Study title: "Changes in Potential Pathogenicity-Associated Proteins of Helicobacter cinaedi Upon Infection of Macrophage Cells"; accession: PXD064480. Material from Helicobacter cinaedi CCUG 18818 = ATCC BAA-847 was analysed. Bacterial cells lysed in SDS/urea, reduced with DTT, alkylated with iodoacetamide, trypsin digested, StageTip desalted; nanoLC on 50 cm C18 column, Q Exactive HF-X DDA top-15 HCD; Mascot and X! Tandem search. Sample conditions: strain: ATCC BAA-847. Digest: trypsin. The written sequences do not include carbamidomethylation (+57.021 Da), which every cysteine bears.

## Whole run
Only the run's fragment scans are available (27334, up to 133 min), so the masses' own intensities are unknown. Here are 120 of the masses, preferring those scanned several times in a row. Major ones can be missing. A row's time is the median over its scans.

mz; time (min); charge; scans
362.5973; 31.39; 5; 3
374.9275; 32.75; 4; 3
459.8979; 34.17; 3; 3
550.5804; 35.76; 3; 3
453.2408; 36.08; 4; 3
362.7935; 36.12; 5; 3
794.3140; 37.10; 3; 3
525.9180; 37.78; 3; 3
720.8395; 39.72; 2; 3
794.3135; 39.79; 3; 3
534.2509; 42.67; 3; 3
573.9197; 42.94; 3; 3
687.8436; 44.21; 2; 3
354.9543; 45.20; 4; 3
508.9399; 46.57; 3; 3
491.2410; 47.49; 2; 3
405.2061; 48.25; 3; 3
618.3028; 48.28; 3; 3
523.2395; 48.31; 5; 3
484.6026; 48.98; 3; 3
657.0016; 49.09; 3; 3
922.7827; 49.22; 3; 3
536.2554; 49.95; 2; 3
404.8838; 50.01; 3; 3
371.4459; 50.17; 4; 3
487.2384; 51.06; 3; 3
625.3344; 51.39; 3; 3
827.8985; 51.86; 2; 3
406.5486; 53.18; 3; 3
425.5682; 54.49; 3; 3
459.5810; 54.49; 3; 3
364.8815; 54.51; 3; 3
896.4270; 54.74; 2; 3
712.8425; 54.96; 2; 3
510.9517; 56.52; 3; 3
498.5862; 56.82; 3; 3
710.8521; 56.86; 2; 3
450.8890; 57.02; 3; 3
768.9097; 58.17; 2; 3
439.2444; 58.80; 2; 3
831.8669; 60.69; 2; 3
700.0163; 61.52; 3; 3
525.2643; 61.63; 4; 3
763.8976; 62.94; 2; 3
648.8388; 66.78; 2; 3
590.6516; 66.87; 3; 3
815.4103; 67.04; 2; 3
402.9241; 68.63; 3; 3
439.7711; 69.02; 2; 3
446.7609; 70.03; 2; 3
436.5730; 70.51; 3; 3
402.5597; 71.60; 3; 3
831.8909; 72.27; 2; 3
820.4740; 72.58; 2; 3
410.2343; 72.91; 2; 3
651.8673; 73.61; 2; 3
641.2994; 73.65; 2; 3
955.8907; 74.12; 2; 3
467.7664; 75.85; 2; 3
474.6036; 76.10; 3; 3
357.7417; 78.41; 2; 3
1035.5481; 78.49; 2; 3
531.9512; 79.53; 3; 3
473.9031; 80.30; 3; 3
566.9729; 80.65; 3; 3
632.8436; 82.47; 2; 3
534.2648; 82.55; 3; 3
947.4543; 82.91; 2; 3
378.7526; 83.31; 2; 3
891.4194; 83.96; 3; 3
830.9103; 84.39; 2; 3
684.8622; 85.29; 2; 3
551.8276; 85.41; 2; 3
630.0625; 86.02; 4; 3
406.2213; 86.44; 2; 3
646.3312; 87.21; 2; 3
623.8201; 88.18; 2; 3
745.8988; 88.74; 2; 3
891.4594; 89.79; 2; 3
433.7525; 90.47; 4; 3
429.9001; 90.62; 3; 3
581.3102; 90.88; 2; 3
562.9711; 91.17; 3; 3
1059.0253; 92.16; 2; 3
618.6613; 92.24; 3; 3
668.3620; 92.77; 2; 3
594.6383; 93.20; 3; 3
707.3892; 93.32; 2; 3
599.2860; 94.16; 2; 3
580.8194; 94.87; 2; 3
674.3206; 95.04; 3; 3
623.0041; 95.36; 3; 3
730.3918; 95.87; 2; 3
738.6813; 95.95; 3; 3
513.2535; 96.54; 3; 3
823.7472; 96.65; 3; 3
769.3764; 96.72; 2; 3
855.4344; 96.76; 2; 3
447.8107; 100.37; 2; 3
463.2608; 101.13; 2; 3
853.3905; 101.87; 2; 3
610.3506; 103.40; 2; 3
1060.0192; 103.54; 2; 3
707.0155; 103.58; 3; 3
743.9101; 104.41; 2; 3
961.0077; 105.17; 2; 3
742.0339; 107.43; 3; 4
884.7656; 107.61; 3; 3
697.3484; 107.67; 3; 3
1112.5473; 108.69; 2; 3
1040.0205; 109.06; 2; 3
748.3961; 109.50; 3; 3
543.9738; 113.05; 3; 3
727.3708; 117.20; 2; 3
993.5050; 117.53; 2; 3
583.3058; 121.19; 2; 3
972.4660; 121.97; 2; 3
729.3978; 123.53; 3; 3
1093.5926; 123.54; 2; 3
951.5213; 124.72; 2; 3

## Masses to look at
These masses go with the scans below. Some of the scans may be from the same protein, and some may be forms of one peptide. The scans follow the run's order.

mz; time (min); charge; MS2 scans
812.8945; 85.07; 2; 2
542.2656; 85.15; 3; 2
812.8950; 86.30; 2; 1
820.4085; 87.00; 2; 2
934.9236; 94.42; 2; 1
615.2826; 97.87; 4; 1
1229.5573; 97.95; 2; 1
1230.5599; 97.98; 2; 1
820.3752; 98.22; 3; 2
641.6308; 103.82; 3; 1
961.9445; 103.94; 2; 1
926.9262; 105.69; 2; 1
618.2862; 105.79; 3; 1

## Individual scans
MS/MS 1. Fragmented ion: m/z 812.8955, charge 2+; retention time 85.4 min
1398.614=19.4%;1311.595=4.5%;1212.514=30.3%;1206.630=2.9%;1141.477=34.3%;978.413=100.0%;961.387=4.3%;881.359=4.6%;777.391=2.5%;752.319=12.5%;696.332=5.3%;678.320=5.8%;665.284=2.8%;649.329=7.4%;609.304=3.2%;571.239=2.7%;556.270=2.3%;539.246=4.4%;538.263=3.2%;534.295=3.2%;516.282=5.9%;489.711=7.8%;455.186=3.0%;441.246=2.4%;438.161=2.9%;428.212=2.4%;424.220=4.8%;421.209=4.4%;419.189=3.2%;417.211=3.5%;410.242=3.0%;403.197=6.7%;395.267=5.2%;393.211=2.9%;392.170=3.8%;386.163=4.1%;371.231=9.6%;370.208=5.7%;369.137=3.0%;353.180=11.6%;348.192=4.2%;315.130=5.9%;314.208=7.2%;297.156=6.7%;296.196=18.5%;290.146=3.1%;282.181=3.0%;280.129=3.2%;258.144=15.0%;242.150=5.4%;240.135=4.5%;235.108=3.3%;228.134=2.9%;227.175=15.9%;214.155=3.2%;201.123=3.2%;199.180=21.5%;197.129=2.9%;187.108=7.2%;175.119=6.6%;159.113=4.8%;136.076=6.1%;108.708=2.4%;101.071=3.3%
Candidates:
#1 IISVAYPESCIGCR - 99%
Ion assignments:
1398.614=19.4% <y12>;1311.595=4.5% <?>;1212.514=30.3% <y10>;1206.630=2.9% <?>;1141.477=34.3% <y9>;978.413=100.0% <y8>;961.387=4.3% <y8-NH3>;881.359=4.6% <y7>;777.391=2.5% <?>;752.319=12.5% <y6>;696.332=5.3% <?>;678.320=5.8% <?>;665.284=2.8% <y5>;649.329=7.4% <?>;609.304=3.2% <?>;571.239=2.7% <y9^2+>;556.270=2.3% <?>;539.246=4.4% <?>;538.263=3.2% <?>;534.295=3.2% <?>;516.282=5.9% <?>;489.711=7.8% <y8^2+>;455.186=3.0% <?>;441.246=2.4% <?>;438.161=2.9% <?>;428.212=2.4% <?>;424.220=4.8% <?>;421.209=4.4% <SVAY internal>;419.189=3.2% <?>;417.211=3.5% <?>;410.242=3.0% <?>;403.197=6.7% <?>;395.267=5.2% <b4-H2O>;393.211=2.9% <?>;392.170=3.8% <y3>;386.163=4.1% <?>;371.231=9.6% <ISVA internal>;370.208=5.7% <?>;369.137=3.0% <?>;353.180=11.6% <?>;348.192=4.2% <?>;315.130=5.9% <?>;314.208=7.2% <b3>;297.156=6.7% <?>;296.196=18.5% <b3-H2O>;290.146=3.1% <?>;282.181=3.0% <?>;280.129=3.2% <?>;258.144=15.0% <SVA internal>;242.150=5.4% <?>;240.135=4.5% <SVA-H2O internal>;235.108=3.3% <AY internal>;228.134=2.9% <?>;227.175=15.9% <b2>;214.155=3.2% <?>;201.123=3.2% <IS internal>;199.180=21.5% <a2>;197.129=2.9% <?>;187.108=7.2% <SV internal>;175.119=6.6% <y1>;159.113=4.8% <SV-CO internal>;136.076=6.1% <imm(Y)>;108.708=2.4% <?>;101.071=3.3% <?>

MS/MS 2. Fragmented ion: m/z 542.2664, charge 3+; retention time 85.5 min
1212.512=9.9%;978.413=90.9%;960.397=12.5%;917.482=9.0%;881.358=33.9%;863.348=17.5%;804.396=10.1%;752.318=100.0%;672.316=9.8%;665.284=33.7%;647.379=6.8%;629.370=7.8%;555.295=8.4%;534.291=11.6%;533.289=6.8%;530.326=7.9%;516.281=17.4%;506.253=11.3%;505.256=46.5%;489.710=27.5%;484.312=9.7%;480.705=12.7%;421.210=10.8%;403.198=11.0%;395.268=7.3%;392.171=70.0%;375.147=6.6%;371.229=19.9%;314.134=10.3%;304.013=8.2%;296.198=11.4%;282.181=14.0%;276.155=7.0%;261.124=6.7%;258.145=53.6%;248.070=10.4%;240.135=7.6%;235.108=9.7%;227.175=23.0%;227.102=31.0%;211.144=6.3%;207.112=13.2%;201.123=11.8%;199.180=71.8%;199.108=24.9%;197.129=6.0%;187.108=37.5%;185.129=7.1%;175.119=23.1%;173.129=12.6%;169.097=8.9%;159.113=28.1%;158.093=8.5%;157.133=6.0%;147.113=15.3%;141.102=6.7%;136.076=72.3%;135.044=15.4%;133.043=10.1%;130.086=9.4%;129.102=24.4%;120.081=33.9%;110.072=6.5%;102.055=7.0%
The same neutral mass as scan 1, at another charge and at about the same time. Shared peaks include that scan's y1, y3, y5, y6, y7, y8, y8^2+ and y10.
Candidates:
#1 IISVAYPESCIGCR - 99%
Ion assignments:
1212.512=9.9% <y10>;978.413=90.9% <y8>;960.397=12.5% <y8-H2O>;917.482=9.0% <?>;881.358=33.9% <y7>;863.348=17.5% <y7-H2O>;804.396=10.1% <?>;752.318=100.0% <y6>;672.316=9.8% <?>;665.284=33.7% <y5>;647.379=6.8% <b6>;629.370=7.8% <b6-H2O>;555.295=8.4% <?>;534.291=11.6% <?>;533.289=6.8% <?>;530.326=7.9% <?>;516.281=17.4% <?>;506.253=11.3% <?>;505.256=46.5% <y4>;489.710=27.5% <y8^2+>;484.312=9.7% <b5>;480.705=12.7% <y8-H2O^2+>;421.210=10.8% <SVAY internal>;403.198=11.0% <?>;395.268=7.3% <b4-H2O>;392.171=70.0% <y3>;375.147=6.6% <y3-NH3>;371.229=19.9% <ISVA internal>;314.134=10.3% <PES internal>;304.013=8.2% <?>;296.198=11.4% <b3-H2O>;282.181=14.0% <?>;276.155=7.0% <?>;261.124=6.7% <YP internal>;258.145=53.6% <SVA internal>;248.070=10.4% <SC internal>;240.135=7.6% <SVA-H2O internal>;235.108=9.7% <AY internal>;227.175=23.0% <b2>;227.102=31.0% <PE internal>;211.144=6.3% <?>;207.112=13.2% <AY-CO internal>;201.123=11.8% <IS internal>;199.180=71.8% <a2>;199.108=24.9% <PE-CO internal>;197.129=6.0% <?>;187.108=37.5% <SV internal>;185.129=7.1% <?>;175.119=23.1% <y1>;173.129=12.6% <IS-CO internal>;169.097=8.9% <SV-H2O internal>;159.113=28.1% <SV-CO internal>;158.093=8.5% <y1-NH3>;157.133=6.0% <?>;147.113=15.3% <?>;141.102=6.7% <?>;136.076=72.3% <imm(Y)>;135.044=15.4% <?>;133.043=10.1% <imm(C(cam))>;130.086=9.4% <?>;129.102=24.4% <?>;120.081=33.9% <?>;110.072=6.5% <?>;102.055=7.0% <imm(E)>

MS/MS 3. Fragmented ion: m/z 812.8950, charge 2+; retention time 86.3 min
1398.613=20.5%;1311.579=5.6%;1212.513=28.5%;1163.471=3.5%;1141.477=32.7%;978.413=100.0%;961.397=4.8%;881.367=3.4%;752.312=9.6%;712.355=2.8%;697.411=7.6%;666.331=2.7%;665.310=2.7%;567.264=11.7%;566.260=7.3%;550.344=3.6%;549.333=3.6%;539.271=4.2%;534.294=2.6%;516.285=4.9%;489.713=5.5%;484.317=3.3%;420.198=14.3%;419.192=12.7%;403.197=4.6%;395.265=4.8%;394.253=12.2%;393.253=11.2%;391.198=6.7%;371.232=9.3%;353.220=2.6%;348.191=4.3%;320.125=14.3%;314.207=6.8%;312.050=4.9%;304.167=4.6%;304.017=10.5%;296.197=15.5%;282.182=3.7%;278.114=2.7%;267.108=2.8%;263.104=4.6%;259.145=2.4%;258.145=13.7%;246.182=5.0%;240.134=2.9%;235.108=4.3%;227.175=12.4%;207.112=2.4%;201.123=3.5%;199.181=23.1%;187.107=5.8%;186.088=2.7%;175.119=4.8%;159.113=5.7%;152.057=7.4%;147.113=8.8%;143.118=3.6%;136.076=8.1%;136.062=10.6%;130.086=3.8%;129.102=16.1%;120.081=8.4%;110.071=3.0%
Same precursor as scan 1. Shared peaks include that scan's y1, y6, y7, y8, y8^2+, y9, y10 and y12.
Candidates:
#1 IISVAYPESCIGCR - 99%
Ion assignments:
1398.613=20.5% <y12>;1311.579=5.6% <y11>;1212.513=28.5% <y10>;1163.471=3.5% <?>;1141.477=32.7% <y9>;978.413=100.0% <y8>;961.397=4.8% <y8-NH3>;881.367=3.4% <y7>;752.312=9.6% <y6>;712.355=2.8% <?>;697.411=7.6% <?>;666.331=2.7% <?>;665.310=2.7% <?>;567.264=11.7% <?>;566.260=7.3% <?>;550.344=3.6% <?>;549.333=3.6% <?>;539.271=4.2% <?>;534.294=2.6% <?>;516.285=4.9% <?>;489.713=5.5% <y8^2+>;484.317=3.3% <b5>;420.198=14.3% <?>;419.192=12.7% <?>;403.197=4.6% <?>;395.265=4.8% <b4-H2O>;394.253=12.2% <?>;393.253=11.2% <?>;391.198=6.7% <?>;371.232=9.3% <ISVA internal>;353.220=2.6% <?>;348.191=4.3% <?>;320.125=14.3% <?>;314.207=6.8% <b3>;312.050=4.9% <?>;304.167=4.6% <?>;304.017=10.5% <?>;296.197=15.5% <b3-H2O>;282.182=3.7% <?>;278.114=2.7% <?>;267.108=2.8% <?>;263.104=4.6% <?>;259.145=2.4% <?>;258.145=13.7% <SVA internal>;246.182=5.0% <?>;240.134=2.9% <SVA-H2O internal>;235.108=4.3% <AY internal>;227.175=12.4% <b2>;207.112=2.4% <AY-CO internal>;201.123=3.5% <IS internal>;199.181=23.1% <a2>;187.107=5.8% <SV internal>;186.088=2.7% <?>;175.119=4.8% <y1>;159.113=5.7% <SV-CO internal>;152.057=7.4% <?>;147.113=8.8% <?>;143.118=3.6% <?>;136.076=8.1% <imm(Y)>;136.062=10.6% <?>;130.086=3.8% <?>;129.102=16.1% <?>;120.081=8.4% <?>;110.071=3.0% <?>

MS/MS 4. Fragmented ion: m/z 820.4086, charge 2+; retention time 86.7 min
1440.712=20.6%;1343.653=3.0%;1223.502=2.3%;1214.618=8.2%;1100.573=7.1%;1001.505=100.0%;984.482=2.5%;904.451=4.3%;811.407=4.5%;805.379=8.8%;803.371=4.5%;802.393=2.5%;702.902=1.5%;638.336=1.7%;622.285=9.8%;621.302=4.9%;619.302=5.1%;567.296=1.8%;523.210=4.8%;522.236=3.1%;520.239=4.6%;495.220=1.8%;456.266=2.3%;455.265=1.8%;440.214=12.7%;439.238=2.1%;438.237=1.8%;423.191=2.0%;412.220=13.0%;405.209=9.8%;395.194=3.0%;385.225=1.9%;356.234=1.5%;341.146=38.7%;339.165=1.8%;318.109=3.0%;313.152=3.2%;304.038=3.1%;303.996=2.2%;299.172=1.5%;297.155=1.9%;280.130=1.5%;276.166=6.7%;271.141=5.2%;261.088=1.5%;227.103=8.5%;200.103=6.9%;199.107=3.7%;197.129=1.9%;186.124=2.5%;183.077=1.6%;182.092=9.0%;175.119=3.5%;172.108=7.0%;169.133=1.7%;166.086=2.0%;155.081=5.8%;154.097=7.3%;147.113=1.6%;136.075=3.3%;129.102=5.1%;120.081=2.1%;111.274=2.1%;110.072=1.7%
Candidates:
#1 QAPENVPVWVDETR - 99%
Ion assignments:
1440.712=20.6% <y12>;1343.653=3.0% <y11>;1223.502=2.3% <?>;1214.618=8.2% <y10>;1100.573=7.1% <y9>;1001.505=100.0% <y8>;984.482=2.5% <y8-NH3>;904.451=4.3% <y7>;811.407=4.5% <p-H2O^2+>;805.379=8.8% <y6>;803.371=4.5% <?>;802.393=2.5% <?>;702.902=1.5% <?>;638.336=1.7% <?>;622.285=9.8% <b6-NH3>;621.302=4.9% <b6-H2O>;619.302=5.1% <y5>;567.296=1.8% <?>;523.210=4.8% <b5-NH3>;522.236=3.1% <?>;520.239=4.6% <y4>;495.220=1.8% <?>;456.266=2.3% <?>;455.265=1.8% <?>;440.214=12.7% <PENV internal>;439.238=2.1% <?>;438.237=1.8% <?>;423.191=2.0% <?>;412.220=13.0% <?>;405.209=9.8% <y3>;395.194=3.0% <?>;385.225=1.9% <VWV internal>;356.234=1.5% <?>;341.146=38.7% <PEN internal>;339.165=1.8% <?>;318.109=3.0% <?>;313.152=3.2% <?>;304.038=3.1% <?>;303.996=2.2% <?>;299.172=1.5% <?>;297.155=1.9% <b3>;280.130=1.5% <b3-NH3>;276.166=6.7% <y2>;271.141=5.2% <?>;261.088=1.5% <?>;227.103=8.5% <PE internal>;200.103=6.9% <b2>;199.107=3.7% <PE-CO internal>;197.129=1.9% <VP internal>;186.124=2.5% <?>;183.077=1.6% <b2-NH3>;182.092=9.0% <b2-H2O>;175.119=3.5% <y1>;172.108=7.0% <a2>;169.133=1.7% <VP-CO internal>;166.086=2.0% <?>;155.081=5.8% <?>;154.097=7.3% <?>;147.113=1.6% <?>;136.075=3.3% <?>;129.102=5.1% <?>;120.081=2.1% <?>;111.274=2.1% <?>;110.072=1.7% <?>

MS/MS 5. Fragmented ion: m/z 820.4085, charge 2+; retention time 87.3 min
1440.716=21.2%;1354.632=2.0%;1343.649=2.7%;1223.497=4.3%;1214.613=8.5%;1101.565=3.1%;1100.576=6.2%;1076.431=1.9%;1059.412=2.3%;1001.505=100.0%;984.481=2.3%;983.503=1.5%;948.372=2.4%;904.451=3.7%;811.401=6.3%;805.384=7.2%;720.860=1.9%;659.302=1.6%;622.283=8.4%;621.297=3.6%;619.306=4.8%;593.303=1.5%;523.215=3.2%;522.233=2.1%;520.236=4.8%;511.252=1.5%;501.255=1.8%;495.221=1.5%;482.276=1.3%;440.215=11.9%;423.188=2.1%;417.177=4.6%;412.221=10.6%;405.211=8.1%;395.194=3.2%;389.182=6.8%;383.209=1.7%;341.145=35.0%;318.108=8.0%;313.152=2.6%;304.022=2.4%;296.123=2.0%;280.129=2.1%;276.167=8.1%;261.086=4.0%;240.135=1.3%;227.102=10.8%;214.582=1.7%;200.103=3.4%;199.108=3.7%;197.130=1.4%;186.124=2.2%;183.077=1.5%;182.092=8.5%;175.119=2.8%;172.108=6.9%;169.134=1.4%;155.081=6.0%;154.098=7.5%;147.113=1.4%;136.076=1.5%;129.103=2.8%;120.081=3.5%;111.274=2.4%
The same precursor as scan 4. The peaks in common include scan 4's y5, y6, y7, y8, y9, y10, y11 and y12.
Candidates:
#1 QAPENVPVWVDETR - 99%
Ion assignments:
1440.716=21.2% <y12>;1354.632=2.0% <?>;1343.649=2.7% <y11>;1223.497=4.3% <?>;1214.613=8.5% <y10>;1101.565=3.1% <?>;1100.576=6.2% <y9>;1076.431=1.9% <?>;1059.412=2.3% <?>;1001.505=100.0% <y8>;984.481=2.3% <y8-NH3>;983.503=1.5% <y8-H2O>;948.372=2.4% <?>;904.451=3.7% <y7>;811.401=6.3% <p-H2O^2+>;805.384=7.2% <y6>;720.860=1.9% <y12^2+>;659.302=1.6% <?>;622.283=8.4% <b6-NH3>;621.297=3.6% <b6-H2O>;619.306=4.8% <y5>;593.303=1.5% <?>;523.215=3.2% <b5-NH3>;522.233=2.1% <b5-H2O>;520.236=4.8% <y4>;511.252=1.5% <?>;501.255=1.8% <y8^2+>;495.221=1.5% <?>;482.276=1.3% <VPVW internal>;440.215=11.9% <PENV internal>;423.188=2.1% <?>;417.177=4.6% <?>;412.221=10.6% <?>;405.211=8.1% <y3>;395.194=3.2% <?>;389.182=6.8% <?>;383.209=1.7% <PVW internal>;341.145=35.0% <PEN internal>;318.108=8.0% <?>;313.152=2.6% <?>;304.022=2.4% <?>;296.123=2.0% <?>;280.129=2.1% <b3-NH3>;276.167=8.1% <y2>;261.086=4.0% <?>;240.135=1.3% <?>;227.102=10.8% <PE internal>;214.582=1.7% <?>;200.103=3.4% <b2>;199.108=3.7% <PE-CO internal>;197.130=1.4% <VP internal>;186.124=2.2% <?>;183.077=1.5% <b2-NH3>;182.092=8.5% <b2-H2O>;175.119=2.8% <y1>;172.108=6.9% <a2>;169.134=1.4% <VP-CO internal>;155.081=6.0% <?>;154.098=7.5% <?>;147.113=1.4% <?>;136.076=1.5% <?>;129.103=2.8% <?>;120.081=3.5% <?>;111.274=2.4% <?>

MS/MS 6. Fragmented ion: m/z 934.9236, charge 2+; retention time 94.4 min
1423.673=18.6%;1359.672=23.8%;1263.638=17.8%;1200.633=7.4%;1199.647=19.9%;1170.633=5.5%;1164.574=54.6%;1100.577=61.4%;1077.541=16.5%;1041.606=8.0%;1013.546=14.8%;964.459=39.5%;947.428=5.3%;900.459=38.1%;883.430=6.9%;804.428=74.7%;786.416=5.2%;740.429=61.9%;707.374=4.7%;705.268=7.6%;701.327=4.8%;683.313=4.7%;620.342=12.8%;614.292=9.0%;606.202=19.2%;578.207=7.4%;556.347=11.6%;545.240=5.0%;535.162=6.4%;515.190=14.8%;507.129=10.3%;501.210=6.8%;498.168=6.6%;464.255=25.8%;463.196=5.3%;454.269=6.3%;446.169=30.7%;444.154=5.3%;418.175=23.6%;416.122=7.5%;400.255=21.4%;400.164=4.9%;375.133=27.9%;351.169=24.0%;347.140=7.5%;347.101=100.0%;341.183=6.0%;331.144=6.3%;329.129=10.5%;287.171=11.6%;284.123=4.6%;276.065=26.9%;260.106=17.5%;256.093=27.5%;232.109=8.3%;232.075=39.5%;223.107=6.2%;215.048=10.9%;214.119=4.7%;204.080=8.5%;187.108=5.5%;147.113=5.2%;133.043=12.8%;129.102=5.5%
Candidates:
#1 ACDVCVSLCPSGVLGM[Oxidation]K - 99%
Ion assignments:
1423.673=18.6% <y13>;1359.672=23.8% <y13-CH4SO>;1263.638=17.8% <y12>;1200.633=7.4% <?>;1199.647=19.9% <y12-CH4SO>;1170.633=5.5% <?>;1164.574=54.6% <y11>;1100.577=61.4% <y11-CH4SO>;1077.541=16.5% <y10>;1041.606=8.0% <?>;1013.546=14.8% <y10-CH4SO>;964.459=39.5% <y9>;947.428=5.3% <y9-NH3>;900.459=38.1% <y9-CH4SO>;883.430=6.9% <?>;804.428=74.7% <y8>;786.416=5.2% <y8-H2O>;740.429=61.9% <y8-CH4SO>;707.374=4.7% <y7>;705.268=7.6% <b6>;701.327=4.8% <?>;683.313=4.7% <?>;620.342=12.8% <y6>;614.292=9.0% <?>;606.202=19.2% <b5>;578.207=7.4% <a5>;556.347=11.6% <y6-CH4SO>;545.240=5.0% <?>;535.162=6.4% <CDVC internal>;515.190=14.8% <?>;507.129=10.3% <?>;501.210=6.8% <?>;498.168=6.6% <?>;464.255=25.8% <y4>;463.196=5.3% <?>;454.269=6.3% <?>;446.169=30.7% <b4>;444.154=5.3% <?>;418.175=23.6% <a4>;416.122=7.5% <?>;400.255=21.4% <y4-CH4SO>;400.164=4.9% <?>;375.133=27.9% <CDV internal>;351.169=24.0% <y3>;347.140=7.5% <CVS internal>;347.101=100.0% <b3>;341.183=6.0% <PSGV internal>;331.144=6.3% <?>;329.129=10.5% <CVS-H2O internal>;287.171=11.6% <y3-CH4SO>;284.123=4.6% <?>;276.065=26.9% <CD internal>;260.106=17.5% <VC internal>;256.093=27.5% <?>;232.109=8.3% <VC-CO internal>;232.075=39.5% <b2>;223.107=6.2% <?>;215.048=10.9% <?>;214.119=4.7% <?>;204.080=8.5% <a2>;187.108=5.5% <VS internal>;147.113=5.2% <y1>;133.043=12.8% <imm(C(cam))>;129.102=5.5% <y1-H2O>

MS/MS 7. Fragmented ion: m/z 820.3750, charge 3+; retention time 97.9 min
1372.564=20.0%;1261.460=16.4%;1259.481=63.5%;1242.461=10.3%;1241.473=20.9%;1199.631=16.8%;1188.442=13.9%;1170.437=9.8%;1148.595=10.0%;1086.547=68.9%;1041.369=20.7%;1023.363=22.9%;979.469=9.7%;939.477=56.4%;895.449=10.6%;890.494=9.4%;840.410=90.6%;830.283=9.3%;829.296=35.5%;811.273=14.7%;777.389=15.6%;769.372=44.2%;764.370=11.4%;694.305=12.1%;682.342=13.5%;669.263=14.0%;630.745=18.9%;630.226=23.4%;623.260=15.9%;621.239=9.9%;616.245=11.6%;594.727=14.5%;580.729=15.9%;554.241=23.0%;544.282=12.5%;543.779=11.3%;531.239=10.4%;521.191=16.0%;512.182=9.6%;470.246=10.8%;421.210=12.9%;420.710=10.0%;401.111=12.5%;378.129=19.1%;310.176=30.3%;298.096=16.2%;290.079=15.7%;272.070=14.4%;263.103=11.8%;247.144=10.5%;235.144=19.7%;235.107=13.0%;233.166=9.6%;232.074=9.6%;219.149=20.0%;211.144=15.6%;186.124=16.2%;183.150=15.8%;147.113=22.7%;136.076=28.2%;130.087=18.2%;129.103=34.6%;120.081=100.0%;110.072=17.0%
Candidates:
#1 ECELHCPDFAIFVASKDEYK at M+1 - 99%
Ion assignments:
1372.564=20.0% <b11>;1261.460=16.4% <?>;1259.481=63.5% <b10>;1242.461=10.3% <?>;1241.473=20.9% <b10-H2O>;1199.631=16.8% <y10>;1188.442=13.9% <b9>;1170.437=9.8% <b9-H2O>;1148.595=10.0% <?>;1086.547=68.9% <y9>;1041.369=20.7% <b8>;1023.363=22.9% <b8-H2O>;979.469=9.7% <?>;939.477=56.4% <y8>;895.449=10.6% <?>;890.494=9.4% <?>;840.410=90.6% <y7>;830.283=9.3% <?>;829.296=35.5% <b6>;811.273=14.7% <?>;777.389=15.6% <?>;769.372=44.2% <y6>;764.370=11.4% <?>;694.305=12.1% <?>;682.342=13.5% <y5>;669.263=14.0% <b5>;630.745=18.9% <?>;630.226=23.4% <?>;623.260=15.9% <?>;621.239=9.9% <b10-H2O^2+>;616.245=11.6% <?>;594.727=14.5% <b9^2+>;580.729=15.9% <?>;554.241=23.0% <y4>;544.282=12.5% <y9^2+ 13C>;543.779=11.3% <y9^2+>;531.239=10.4% <?>;521.191=16.0% <b8^2+>;512.182=9.6% <b8-H2O^2+>;470.246=10.8% <y8^2+>;421.210=12.9% <y3-H2O>;420.710=10.0% <y7^2+>;401.111=12.5% <b3-H2O>;378.129=19.1% <?>;310.176=30.3% <y2>;298.096=16.2% <HC internal>;290.079=15.7% <b2>;272.070=14.4% <b2-H2O>;263.103=11.8% <DF internal>;247.144=10.5% <FV internal>;235.144=19.7% <?>;235.107=13.0% <DF-CO internal>;233.166=9.6% <?>;232.074=9.6% <?>;219.149=20.0% <FV-CO internal>;211.144=15.6% <?>;186.124=16.2% <?>;183.150=15.8% <?>;147.113=22.7% <y1>;136.076=28.2% <imm(Y)>;130.087=18.2% <y1-NH3>;129.103=34.6% <y1-H2O>;120.081=100.0% <imm(F)>;110.072=17.0% <imm(H)>

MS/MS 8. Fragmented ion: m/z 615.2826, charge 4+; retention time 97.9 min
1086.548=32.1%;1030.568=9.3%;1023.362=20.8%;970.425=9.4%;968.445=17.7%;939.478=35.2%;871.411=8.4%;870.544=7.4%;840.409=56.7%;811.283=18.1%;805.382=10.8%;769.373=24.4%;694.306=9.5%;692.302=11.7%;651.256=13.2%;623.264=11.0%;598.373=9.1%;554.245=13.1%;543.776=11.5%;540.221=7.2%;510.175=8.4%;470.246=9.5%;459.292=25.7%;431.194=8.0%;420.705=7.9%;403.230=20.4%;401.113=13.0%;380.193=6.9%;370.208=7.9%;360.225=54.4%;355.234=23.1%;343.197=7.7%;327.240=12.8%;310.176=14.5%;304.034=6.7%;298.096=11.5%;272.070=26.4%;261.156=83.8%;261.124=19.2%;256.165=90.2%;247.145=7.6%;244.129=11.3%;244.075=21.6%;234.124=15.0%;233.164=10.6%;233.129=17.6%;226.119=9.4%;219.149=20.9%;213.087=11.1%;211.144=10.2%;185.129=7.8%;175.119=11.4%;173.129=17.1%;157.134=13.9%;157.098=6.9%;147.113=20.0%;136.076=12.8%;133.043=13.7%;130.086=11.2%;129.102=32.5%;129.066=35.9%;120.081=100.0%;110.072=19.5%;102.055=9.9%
Candidates:
#1 ECELHCPDFAIFVASKDEYK - 90%
Ion assignments:
1086.548=32.1% <y9>;1030.568=9.3% <?>;1023.362=20.8% <b8-H2O>;970.425=9.4% <?>;968.445=17.7% <?>;939.478=35.2% <y8>;871.411=8.4% <?>;870.544=7.4% <?>;840.409=56.7% <y7>;811.283=18.1% <b6-H2O>;805.382=10.8% <?>;769.373=24.4% <y6>;694.306=9.5% <?>;692.302=11.7% <?>;651.256=13.2% <b5-H2O>;623.264=11.0% <?>;598.373=9.1% <?>;554.245=13.1% <y4>;543.776=11.5% <y9^2+>;540.221=7.2% <CELH internal>;510.175=8.4% <HCPD internal>;470.246=9.5% <y8^2+>;459.292=25.7% <?>;431.194=8.0% <PDFA internal>;420.705=7.9% <y7^2+>;403.230=20.4% <?>;401.113=13.0% <b3-H2O>;380.193=6.9% <ELH internal>;370.208=7.9% <?>;360.225=54.4% <IFV internal>;355.234=23.1% <?>;343.197=7.7% <?>;327.240=12.8% <?>;310.176=14.5% <y2>;304.034=6.7% <?>;298.096=11.5% <?>;272.070=26.4% <b2-H2O>;261.156=83.8% <?>;261.124=19.2% <?>;256.165=90.2% <?>;247.145=7.6% <?>;244.129=11.3% <?>;244.075=21.6% <?>;234.124=15.0% <?>;233.164=10.6% <?>;233.129=17.6% <?>;226.119=9.4% <?>;219.149=20.9% <?>;213.087=11.1% <?>;211.144=10.2% <?>;185.129=7.8% <?>;175.119=11.4% <?>;173.129=17.1% <?>;157.134=13.9% <?>;157.098=6.9% <?>;147.113=20.0% <y1>;136.076=12.8% <imm(Y)>;133.043=13.7% <imm(C(cam))>;130.086=11.2% <y1-NH3>;129.102=32.5% <y1-H2O>;129.066=35.9% <?>;120.081=100.0% <imm(F)>;110.072=19.5% <imm(H)>;102.055=9.9% <a1>

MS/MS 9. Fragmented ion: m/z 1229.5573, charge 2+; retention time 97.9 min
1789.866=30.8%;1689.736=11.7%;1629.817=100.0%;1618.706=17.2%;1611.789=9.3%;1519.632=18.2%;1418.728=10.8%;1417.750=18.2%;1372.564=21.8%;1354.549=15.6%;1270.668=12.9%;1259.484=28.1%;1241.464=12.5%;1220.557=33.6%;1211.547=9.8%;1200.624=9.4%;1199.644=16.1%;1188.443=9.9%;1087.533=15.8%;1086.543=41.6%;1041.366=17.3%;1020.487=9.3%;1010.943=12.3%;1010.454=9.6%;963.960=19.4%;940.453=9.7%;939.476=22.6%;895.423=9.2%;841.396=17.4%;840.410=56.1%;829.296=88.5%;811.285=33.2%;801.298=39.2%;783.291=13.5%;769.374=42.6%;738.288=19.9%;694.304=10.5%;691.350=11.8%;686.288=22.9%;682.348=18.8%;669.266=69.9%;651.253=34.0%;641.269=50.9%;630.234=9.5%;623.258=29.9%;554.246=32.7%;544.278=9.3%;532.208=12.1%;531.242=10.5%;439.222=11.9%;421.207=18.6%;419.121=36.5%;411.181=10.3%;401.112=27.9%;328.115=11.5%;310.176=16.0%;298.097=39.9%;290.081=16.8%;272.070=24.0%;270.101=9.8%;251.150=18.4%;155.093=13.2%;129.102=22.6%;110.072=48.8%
Same neutral mass as scan 8, in a different charge state and at about the same time. Shared peaks include that scan's y2, y4, y6, y7, y8 and y9.
Candidates:
#1 ECELHCPDFAIFVASKDEYK - 99%
Ion assignments:
1789.866=30.8% <y15>;1689.736=11.7% <b14>;1629.817=100.0% <y14>;1618.706=17.2% <b13>;1611.789=9.3% <y14-H2O>;1519.632=18.2% <b12>;1418.728=10.8% <?>;1417.750=18.2% <y12>;1372.564=21.8% <b11>;1354.549=15.6% <b11-H2O>;1270.668=12.9% <y11>;1259.484=28.1% <b10>;1241.464=12.5% <b10-H2O>;1220.557=33.6% <p-H2O^2+>;1211.547=9.8% <?>;1200.624=9.4% <?>;1199.644=16.1% <y10>;1188.443=9.9% <b9>;1087.533=15.8% <?>;1086.543=41.6% <y9>;1041.366=17.3% <b8>;1020.487=9.3% <y17^2+>;1010.943=12.3% <?>;1010.454=9.6% <b17^2+>;963.960=19.4% <y16^2+>;940.453=9.7% <?>;939.476=22.6% <y8>;895.423=9.2% <y15^2+>;841.396=17.4% <?>;840.410=56.1% <y7>;829.296=88.5% <b6>;811.285=33.2% <b6-H2O>;801.298=39.2% <a6>;783.291=13.5% <?>;769.374=42.6% <y6>;738.288=19.9% <?>;694.304=10.5% <?>;691.350=11.8% <PDFAIF internal>;686.288=22.9% <?>;682.348=18.8% <y5>;669.266=69.9% <b5>;651.253=34.0% <b5-H2O>;641.269=50.9% <a5>;630.234=9.5% <?>;623.258=29.9% <?>;554.246=32.7% <y4>;544.278=9.3% <PDFAI internal>;532.208=12.1% <b4>;531.242=10.5% <?>;439.222=11.9% <y3>;421.207=18.6% <y3-H2O>;419.121=36.5% <b3>;411.181=10.3% <LHC internal>;401.112=27.9% <b3-H2O>;328.115=11.5% <?>;310.176=16.0% <y2>;298.097=39.9% <HC internal>;290.081=16.8% <b2>;272.070=24.0% <b2-H2O>;270.101=9.8% <HC-CO internal>;251.150=18.4% <LH internal>;155.093=13.2% <?>;129.102=22.6% <y1-H2O>;110.072=48.8% <imm(H)>

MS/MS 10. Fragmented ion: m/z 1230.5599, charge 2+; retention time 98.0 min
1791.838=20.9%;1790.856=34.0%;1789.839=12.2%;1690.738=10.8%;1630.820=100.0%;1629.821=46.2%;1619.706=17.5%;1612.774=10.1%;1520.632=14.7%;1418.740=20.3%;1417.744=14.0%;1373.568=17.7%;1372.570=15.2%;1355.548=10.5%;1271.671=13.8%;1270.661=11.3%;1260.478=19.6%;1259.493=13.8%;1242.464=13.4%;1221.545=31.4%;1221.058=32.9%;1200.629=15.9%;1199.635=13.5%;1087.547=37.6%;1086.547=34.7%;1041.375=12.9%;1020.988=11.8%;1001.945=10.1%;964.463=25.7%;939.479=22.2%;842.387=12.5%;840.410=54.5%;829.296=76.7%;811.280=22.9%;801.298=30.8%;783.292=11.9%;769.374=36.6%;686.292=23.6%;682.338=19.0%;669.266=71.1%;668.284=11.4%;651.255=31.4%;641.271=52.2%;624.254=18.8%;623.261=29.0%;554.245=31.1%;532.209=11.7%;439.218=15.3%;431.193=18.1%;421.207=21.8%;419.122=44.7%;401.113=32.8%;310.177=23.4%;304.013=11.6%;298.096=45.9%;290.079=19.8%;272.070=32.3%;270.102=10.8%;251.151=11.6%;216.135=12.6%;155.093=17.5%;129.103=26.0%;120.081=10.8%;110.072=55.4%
Candidates:
#1 ECELHCPDFAIFVASKDEYK at M+2 - 99%
Ion assignments:
1791.838=20.9% <?>;1790.856=34.0% <y15 13C>;1789.839=12.2% <y15>;1690.738=10.8% <?>;1630.820=100.0% <y14 13C>;1629.821=46.2% <y14>;1619.706=17.5% <?>;1612.774=10.1% <y14-NH3>;1520.632=14.7% <?>;1418.740=20.3% <y12 13C>;1417.744=14.0% <y12>;1373.568=17.7% <b11 13C>;1372.570=15.2% <b11>;1355.548=10.5% <?>;1271.671=13.8% <y11 13C>;1270.661=11.3% <y11>;1260.478=19.6% <?>;1259.493=13.8% <b10>;1242.464=13.4% <?>;1221.545=31.4% <?>;1221.058=32.9% <p-NH3^2+>;1200.629=15.9% <y10 13C>;1199.635=13.5% <y10>;1087.547=37.6% <y9 13C>;1086.547=34.7% <y9>;1041.375=12.9% <b8>;1020.988=11.8% <?>;1001.945=10.1% <b17-NH3^2+>;964.463=25.7% <?>;939.479=22.2% <y8>;842.387=12.5% <?>;840.410=54.5% <y7>;829.296=76.7% <b6>;811.280=22.9% <b6-H2O>;801.298=30.8% <a6>;783.292=11.9% <?>;769.374=36.6% <y6>;686.292=23.6% <?>;682.338=19.0% <y5>;669.266=71.1% <b5>;668.284=11.4% <?>;651.255=31.4% <b5-H2O>;641.271=52.2% <a5>;624.254=18.8% <?>;623.261=29.0% <?>;554.245=31.1% <y4>;532.209=11.7% <b4>;439.218=15.3% <y3>;431.193=18.1% <PDFA internal>;421.207=21.8% <y3-H2O>;419.122=44.7% <b3>;401.113=32.8% <b3-H2O>;310.177=23.4% <y2>;304.013=11.6% <?>;298.096=45.9% <HC internal>;290.079=19.8% <b2>;272.070=32.3% <b2-H2O>;270.102=10.8% <HC-CO internal>;251.151=11.6% <LH internal>;216.135=12.6% <SK internal>;155.093=17.5% <?>;129.103=26.0% <y1-H2O>;120.081=10.8% <imm(F)>;110.072=55.4% <imm(H)>

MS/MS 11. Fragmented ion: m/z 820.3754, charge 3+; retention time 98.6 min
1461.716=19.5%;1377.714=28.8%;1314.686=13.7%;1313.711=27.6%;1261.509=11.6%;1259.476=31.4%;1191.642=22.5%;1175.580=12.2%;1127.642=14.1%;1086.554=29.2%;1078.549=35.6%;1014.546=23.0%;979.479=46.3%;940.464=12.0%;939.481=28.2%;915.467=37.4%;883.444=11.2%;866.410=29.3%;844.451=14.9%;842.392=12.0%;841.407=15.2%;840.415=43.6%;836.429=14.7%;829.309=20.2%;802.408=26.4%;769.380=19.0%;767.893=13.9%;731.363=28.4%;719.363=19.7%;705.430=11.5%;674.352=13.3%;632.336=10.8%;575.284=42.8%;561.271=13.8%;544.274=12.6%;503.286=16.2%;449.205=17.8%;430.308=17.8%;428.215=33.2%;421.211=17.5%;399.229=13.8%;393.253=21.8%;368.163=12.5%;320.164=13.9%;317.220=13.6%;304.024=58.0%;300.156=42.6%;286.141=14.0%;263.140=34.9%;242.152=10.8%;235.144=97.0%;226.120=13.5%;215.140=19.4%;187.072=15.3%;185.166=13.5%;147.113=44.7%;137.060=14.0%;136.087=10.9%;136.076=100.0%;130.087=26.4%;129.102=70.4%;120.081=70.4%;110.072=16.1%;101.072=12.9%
Candidates:
#1 ECELHCPDFAIFVASKDEYK at M+1 - 90%
Ion assignments:
1461.716=19.5% <?>;1377.714=28.8% <?>;1314.686=13.7% <?>;1313.711=27.6% <?>;1261.509=11.6% <?>;1259.476=31.4% <b10>;1191.642=22.5% <?>;1175.580=12.2% <?>;1127.642=14.1% <?>;1086.554=29.2% <y9>;1078.549=35.6% <?>;1014.546=23.0% <?>;979.479=46.3% <?>;940.464=12.0% <?>;939.481=28.2% <y8>;915.467=37.4% <?>;883.444=11.2% <?>;866.410=29.3% <?>;844.451=14.9% <?>;842.392=12.0% <?>;841.407=15.2% <?>;840.415=43.6% <y7>;836.429=14.7% <?>;829.309=20.2% <b6>;802.408=26.4% <?>;769.380=19.0% <y6>;767.893=13.9% <?>;731.363=28.4% <?>;719.363=19.7% <?>;705.430=11.5% <?>;674.352=13.3% <?>;632.336=10.8% <?>;575.284=42.8% <?>;561.271=13.8% <?>;544.274=12.6% <?>;503.286=16.2% <?>;449.205=17.8% <?>;430.308=17.8% <?>;428.215=33.2% <?>;421.211=17.5% <y3-H2O>;399.229=13.8% <?>;393.253=21.8% <?>;368.163=12.5% <?>;320.164=13.9% <?>;317.220=13.6% <?>;304.024=58.0% <?>;300.156=42.6% <?>;286.141=14.0% <?>;263.140=34.9% <?>;242.152=10.8% <?>;235.144=97.0% <?>;226.120=13.5% <?>;215.140=19.4% <?>;187.072=15.3% <?>;185.166=13.5% <?>;147.113=44.7% <y1>;137.060=14.0% <?>;136.087=10.9% <?>;136.076=100.0% <imm(Y)>;130.087=26.4% <y1-NH3>;129.102=70.4% <y1-H2O>;120.081=70.4% <imm(F)>;110.072=16.1% <imm(H)>;101.072=12.9% <?>

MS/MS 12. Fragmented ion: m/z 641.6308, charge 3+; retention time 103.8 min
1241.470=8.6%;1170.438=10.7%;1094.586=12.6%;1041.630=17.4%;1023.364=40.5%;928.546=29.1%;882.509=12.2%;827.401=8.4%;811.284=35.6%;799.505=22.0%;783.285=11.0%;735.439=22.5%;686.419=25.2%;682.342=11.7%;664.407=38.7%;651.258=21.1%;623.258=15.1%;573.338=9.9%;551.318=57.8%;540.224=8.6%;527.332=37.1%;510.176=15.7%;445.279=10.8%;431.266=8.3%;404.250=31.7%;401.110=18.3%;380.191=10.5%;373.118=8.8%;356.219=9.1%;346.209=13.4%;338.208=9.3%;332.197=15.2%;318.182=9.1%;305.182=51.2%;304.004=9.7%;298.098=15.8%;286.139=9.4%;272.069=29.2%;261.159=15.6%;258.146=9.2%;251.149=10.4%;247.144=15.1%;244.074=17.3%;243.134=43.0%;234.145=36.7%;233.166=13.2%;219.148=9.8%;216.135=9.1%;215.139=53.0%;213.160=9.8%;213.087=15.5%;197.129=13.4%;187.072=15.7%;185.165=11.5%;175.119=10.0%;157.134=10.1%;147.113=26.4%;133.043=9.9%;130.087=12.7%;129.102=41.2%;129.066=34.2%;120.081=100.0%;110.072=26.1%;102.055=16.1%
Compared with scan 9, this peptide measures about 535.23 Da lighter. Shifted by that mass: that scan's y5 to 147.11 (y1 here), y6 to 234.15 (y2 here), y7 to 305.18 (y3 here), y8 to 404.25 (y4 here), y9 to 551.32 (y5 here).
Candidates:
#1 ECELHCPDFAIFVASK - 99%
Ion assignments:
1241.470=8.6% <b10-H2O>;1170.438=10.7% <b9-H2O>;1094.586=12.6% <y10>;1041.630=17.4% <?>;1023.364=40.5% <b8-H2O>;928.546=29.1% <?>;882.509=12.2% <y8>;827.401=8.4% <?>;811.284=35.6% <b6-H2O>;799.505=22.0% <?>;783.285=11.0% <?>;735.439=22.5% <y7>;686.419=25.2% <?>;682.342=11.7% <?>;664.407=38.7% <y6>;651.258=21.1% <b5-H2O>;623.258=15.1% <?>;573.338=9.9% <?>;551.318=57.8% <y5>;540.224=8.6% <CELH internal>;527.332=37.1% <?>;510.176=15.7% <HCPD internal>;445.279=10.8% <?>;431.266=8.3% <AIFV internal>;404.250=31.7% <y4>;401.110=18.3% <b3-H2O>;380.191=10.5% <ELH internal>;373.118=8.8% <CPD internal>;356.219=9.1% <?>;346.209=13.4% <?>;338.208=9.3% <?>;332.197=15.2% <FAI internal>;318.182=9.1% <FVA internal>;305.182=51.2% <y3>;304.004=9.7% <?>;298.098=15.8% <HC internal>;286.139=9.4% <?>;272.069=29.2% <b2-H2O>;261.159=15.6% <IF internal>;258.146=9.2% <VAS internal>;251.149=10.4% <LH internal>;247.144=15.1% <FV internal>;244.074=17.3% <?>;243.134=43.0% <?>;234.145=36.7% <y2>;233.166=13.2% <IF-CO internal>;219.148=9.8% <FV-CO internal>;216.135=9.1% <y2-H2O>;215.139=53.0% <?>;213.160=9.8% <?>;213.087=15.5% <PD internal>;197.129=13.4% <?>;187.072=15.7% <?>;185.165=11.5% <?>;175.119=10.0% <?>;157.134=10.1% <?>;147.113=26.4% <y1>;133.043=9.9% <imm(C(cam))>;130.087=12.7% <y1-NH3>;129.102=41.2% <y1-H2O>;129.066=34.2% <?>;120.081=100.0% <imm(F)>;110.072=26.1% <imm(H)>;102.055=16.1% <a1>
Probably co-isolated: EIIEILQVAQK/2 at m/z 642.38, with b2 243.13, y3 346.21, b3 356.22, y4 445.28, y5 573.34, y6 686.42, y7 799.51, y8 928.55, y9 1041.63

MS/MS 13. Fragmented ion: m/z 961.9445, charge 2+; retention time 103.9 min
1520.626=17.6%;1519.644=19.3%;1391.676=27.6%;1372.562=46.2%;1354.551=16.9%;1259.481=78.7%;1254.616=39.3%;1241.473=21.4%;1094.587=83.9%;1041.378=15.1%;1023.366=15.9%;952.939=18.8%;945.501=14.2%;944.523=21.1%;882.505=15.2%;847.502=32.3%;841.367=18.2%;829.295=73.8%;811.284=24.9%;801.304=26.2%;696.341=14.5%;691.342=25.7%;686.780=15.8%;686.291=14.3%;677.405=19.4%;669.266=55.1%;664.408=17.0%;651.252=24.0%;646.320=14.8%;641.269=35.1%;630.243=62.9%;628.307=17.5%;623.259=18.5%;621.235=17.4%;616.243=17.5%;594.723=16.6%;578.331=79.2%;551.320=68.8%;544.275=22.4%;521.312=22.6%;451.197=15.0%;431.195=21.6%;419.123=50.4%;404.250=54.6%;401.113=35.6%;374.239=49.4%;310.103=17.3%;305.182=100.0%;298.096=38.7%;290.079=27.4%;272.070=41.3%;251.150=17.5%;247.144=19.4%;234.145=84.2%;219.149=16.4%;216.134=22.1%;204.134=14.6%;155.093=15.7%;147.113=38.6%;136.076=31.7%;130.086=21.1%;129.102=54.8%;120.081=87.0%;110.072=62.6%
Same neutral mass as scan 12, in a different charge state and at about the same time. The peaks in common include that scan's y1, y2, y3, y4, y5, y6, y8 and y10.
Candidates:
#1 ECELHCPDFAIFVASK - 99%
Ion assignments:
1520.626=17.6% <?>;1519.644=19.3% <b12>;1391.676=27.6% <y12>;1372.562=46.2% <b11>;1354.551=16.9% <b11-H2O>;1259.481=78.7% <b10>;1254.616=39.3% <y11>;1241.473=21.4% <b10-H2O>;1094.587=83.9% <y10>;1041.378=15.1% <b8>;1023.366=15.9% <b8-H2O>;952.939=18.8% <p-H2O^2+>;945.501=14.2% <?>;944.523=21.1% <?>;882.505=15.2% <y8>;847.502=32.3% <?>;841.367=18.2% <?>;829.295=73.8% <b6>;811.284=24.9% <b6-H2O>;801.304=26.2% <a6>;696.341=14.5% <y12^2+>;691.342=25.7% <PDFAIF internal>;686.780=15.8% <b11^2+>;686.291=14.3% <?>;677.405=19.4% <?>;669.266=55.1% <b5>;664.408=17.0% <y6>;651.252=24.0% <b5-H2O>;646.320=14.8% <?>;641.269=35.1% <a5>;630.243=62.9% <b10^2+>;628.307=17.5% <?>;623.259=18.5% <?>;621.235=17.4% <b10-H2O^2+>;616.243=17.5% <?>;594.723=16.6% <b9^2+>;578.331=79.2% <?>;551.320=68.8% <y5>;544.275=22.4% <PDFAI internal>;521.312=22.6% <?>;451.197=15.0% <?>;431.195=21.6% <PDFA internal>;419.123=50.4% <b3>;404.250=54.6% <y4>;401.113=35.6% <b3-H2O>;374.239=49.4% <?>;310.103=17.3% <?>;305.182=100.0% <y3>;298.096=38.7% <HC internal>;290.079=27.4% <b2>;272.070=41.3% <b2-H2O>;251.150=17.5% <LH internal>;247.144=19.4% <FV internal>;234.145=84.2% <y2>;219.149=16.4% <FV-CO internal>;216.134=22.1% <y2-H2O>;204.134=14.6% <?>;155.093=15.7% <?>;147.113=38.6% <y1>;136.076=31.7% <?>;130.086=21.1% <y1-NH3>;129.102=54.8% <y1-H2O>;120.081=87.0% <imm(F)>;110.072=62.6% <imm(H)>

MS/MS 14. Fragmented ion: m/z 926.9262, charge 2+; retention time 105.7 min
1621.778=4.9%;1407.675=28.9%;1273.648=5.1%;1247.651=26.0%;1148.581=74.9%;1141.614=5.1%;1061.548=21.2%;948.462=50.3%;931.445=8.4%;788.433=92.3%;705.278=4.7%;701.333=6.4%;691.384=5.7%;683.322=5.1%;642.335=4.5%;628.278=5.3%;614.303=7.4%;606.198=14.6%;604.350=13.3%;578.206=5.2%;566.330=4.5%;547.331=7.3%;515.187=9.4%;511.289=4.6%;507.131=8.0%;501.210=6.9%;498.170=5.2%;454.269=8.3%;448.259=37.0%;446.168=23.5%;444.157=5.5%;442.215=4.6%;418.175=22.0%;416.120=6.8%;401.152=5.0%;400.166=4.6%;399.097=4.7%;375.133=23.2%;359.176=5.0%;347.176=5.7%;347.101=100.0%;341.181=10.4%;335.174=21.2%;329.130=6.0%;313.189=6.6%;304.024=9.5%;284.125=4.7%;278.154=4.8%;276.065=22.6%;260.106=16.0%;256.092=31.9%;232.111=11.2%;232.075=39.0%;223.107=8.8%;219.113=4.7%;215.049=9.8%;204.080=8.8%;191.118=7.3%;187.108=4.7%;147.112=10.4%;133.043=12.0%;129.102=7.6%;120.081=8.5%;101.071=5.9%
Relative to scan 6, the neutral mass is about 15.99 Da lighter. The peaks in common include scan 6's b2, b3, b4, b5, b6 and y1. Moved by the same mass: that scan's y3 to 335.17, y4 to 448.26, y6 to 604.35, y7 to 691.38, y8 to 788.43.
Candidates:
#1 ACDVCVSLCPSGVLGMK - 99%
Ion assignments:
1621.778=4.9% <y15>;1407.675=28.9% <y13>;1273.648=5.1% <?>;1247.651=26.0% <y12>;1148.581=74.9% <y11>;1141.614=5.1% <?>;1061.548=21.2% <y10>;948.462=50.3% <y9>;931.445=8.4% <y9-NH3>;788.433=92.3% <y8>;705.278=4.7% <b6>;701.333=6.4% <?>;691.384=5.7% <y7>;683.322=5.1% <?>;642.335=4.5% <?>;628.278=5.3% <?>;614.303=7.4% <?>;606.198=14.6% <b5>;604.350=13.3% <y6>;578.206=5.2% <a5>;566.330=4.5% <?>;547.331=7.3% <y5>;515.187=9.4% <?>;511.289=4.6% <PSGVLG internal>;507.131=8.0% <?>;501.210=6.9% <?>;498.170=5.2% <?>;454.269=8.3% <PSGVL internal>;448.259=37.0% <y4>;446.168=23.5% <b4>;444.157=5.5% <?>;442.215=4.6% <?>;418.175=22.0% <a4>;416.120=6.8% <?>;401.152=5.0% <?>;400.166=4.6% <?>;399.097=4.7% <?>;375.133=23.2% <CDV internal>;359.176=5.0% <VCV internal>;347.176=5.7% <?>;347.101=100.0% <b3>;341.181=10.4% <PSGV internal>;335.174=21.2% <y3>;329.130=6.0% <?>;313.189=6.6% <?>;304.024=9.5% <?>;284.125=4.7% <?>;278.154=4.8% <y2>;276.065=22.6% <CD internal>;260.106=16.0% <VC internal>;256.092=31.9% <?>;232.111=11.2% <VC-CO internal>;232.075=39.0% <b2>;223.107=8.8% <?>;219.113=4.7% <?>;215.049=9.8% <?>;204.080=8.8% <a2>;191.118=7.3% <?>;187.108=4.7% <VS internal>;147.112=10.4% <y1>;133.043=12.0% <imm(C(cam))>;129.102=7.6% <y1-H2O>;120.081=8.5% <?>;101.071=5.9% <?>

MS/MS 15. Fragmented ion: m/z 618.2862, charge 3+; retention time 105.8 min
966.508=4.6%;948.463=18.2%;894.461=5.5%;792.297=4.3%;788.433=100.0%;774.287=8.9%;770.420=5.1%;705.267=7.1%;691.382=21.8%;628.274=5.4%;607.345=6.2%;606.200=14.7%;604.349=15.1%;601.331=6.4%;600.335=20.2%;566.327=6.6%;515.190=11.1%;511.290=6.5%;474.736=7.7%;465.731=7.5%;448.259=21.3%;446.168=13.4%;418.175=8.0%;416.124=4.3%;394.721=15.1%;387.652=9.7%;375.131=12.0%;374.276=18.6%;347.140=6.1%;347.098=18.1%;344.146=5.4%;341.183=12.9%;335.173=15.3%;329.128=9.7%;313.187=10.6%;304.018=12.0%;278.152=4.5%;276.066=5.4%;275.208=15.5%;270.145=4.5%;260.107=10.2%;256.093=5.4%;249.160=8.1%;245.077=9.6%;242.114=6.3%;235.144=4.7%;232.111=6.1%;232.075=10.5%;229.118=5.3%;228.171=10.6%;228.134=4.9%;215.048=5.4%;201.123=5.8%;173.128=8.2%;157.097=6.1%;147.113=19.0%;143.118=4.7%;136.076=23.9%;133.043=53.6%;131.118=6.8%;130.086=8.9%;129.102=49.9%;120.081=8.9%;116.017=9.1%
Same neutral mass as scan 14, at another charge and at about the same time. Recurring here: that scan's y1, y2, y3, y4, y6, y7, y8 and y9.
Candidates:
#1 ACDVCVSLCPSGVLGMK - 99%
Ion assignments:
966.508=4.6% <?>;948.463=18.2% <y9>;894.461=5.5% <?>;792.297=4.3% <b7>;788.433=100.0% <y8>;774.287=8.9% <b7-H2O>;770.420=5.1% <y8-H2O>;705.267=7.1% <b6>;691.382=21.8% <y7>;628.274=5.4% <?>;607.345=6.2% <?>;606.200=14.7% <b5>;604.349=15.1% <y6>;601.331=6.4% <?>;600.335=20.2% <?>;566.327=6.6% <?>;515.190=11.1% <?>;511.290=6.5% <PSGVLG internal>;474.736=7.7% <y9^2+>;465.731=7.5% <y9-H2O^2+>;448.259=21.3% <y4>;446.168=13.4% <b4>;418.175=8.0% <a4>;416.124=4.3% <?>;394.721=15.1% <y8^2+>;387.652=9.7% <?>;375.131=12.0% <CDV internal>;374.276=18.6% <?>;347.140=6.1% <CVS internal>;347.098=18.1% <b3>;344.146=5.4% <?>;341.183=12.9% <PSGV internal>;335.173=15.3% <y3>;329.128=9.7% <CVS-H2O internal>;313.187=10.6% <?>;304.018=12.0% <?>;278.152=4.5% <y2>;276.066=5.4% <CD internal>;275.208=15.5% <?>;270.145=4.5% <?>;260.107=10.2% <VC internal>;256.093=5.4% <?>;249.160=8.1% <?>;245.077=9.6% <?>;242.114=6.3% <PSG internal>;235.144=4.7% <?>;232.111=6.1% <VC-CO internal>;232.075=10.5% <b2>;229.118=5.3% <?>;228.171=10.6% <?>;228.134=4.9% <?>;215.048=5.4% <?>;201.123=5.8% <SL internal>;173.128=8.2% <SL-CO internal>;157.097=6.1% <GV internal>;147.113=19.0% <y1>;143.118=4.7% <?>;136.076=23.9% <?>;133.043=53.6% <imm(C(cam))>;131.118=6.8% <?>;130.086=8.9% <y1-NH3>;129.102=49.9% <y1-H2O>;120.081=8.9% <?>;116.017=9.1% <?>

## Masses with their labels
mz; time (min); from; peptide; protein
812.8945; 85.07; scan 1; IISVAYPESCIGCR; oorD
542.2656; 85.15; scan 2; IISVAYPESCIGCR; oorD
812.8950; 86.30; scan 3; IISVAYPESCIGCR; oorD
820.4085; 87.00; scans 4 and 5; QAPENVPVWVDETR; oorD
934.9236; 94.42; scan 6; ACDVCVSLCPSGVLGM[Oxidation]K; oorD
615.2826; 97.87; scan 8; ECELHCPDFAIFVASKDEYK; oorD
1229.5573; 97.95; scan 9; ECELHCPDFAIFVASKDEYK; oorD
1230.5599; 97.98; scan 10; ECELHCPDFAIFVASKDEYK at M+2; oorD
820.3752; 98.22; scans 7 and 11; ECELHCPDFAIFVASKDEYK at M+1; oorD
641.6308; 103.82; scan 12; ECELHCPDFAIFVASK; oorD
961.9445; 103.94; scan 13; ECELHCPDFAIFVASK; oorD
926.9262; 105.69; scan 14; ACDVCVSLCPSGVLGMK; oorD
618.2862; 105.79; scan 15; ACDVCVSLCPSGVLGMK; oorD

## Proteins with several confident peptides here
- Scans 1, 2, 3, 4, 5, 6, 7, 8, 9, 10, 11, 12, 13, 14 and 15: 5 peptides of 2-oxoglutarate-acceptor oxidoreductase subunit (oorD, A0AAI8MK68). These scans cover residues 5-18, 21-37 and 47-80 of its 103 residues.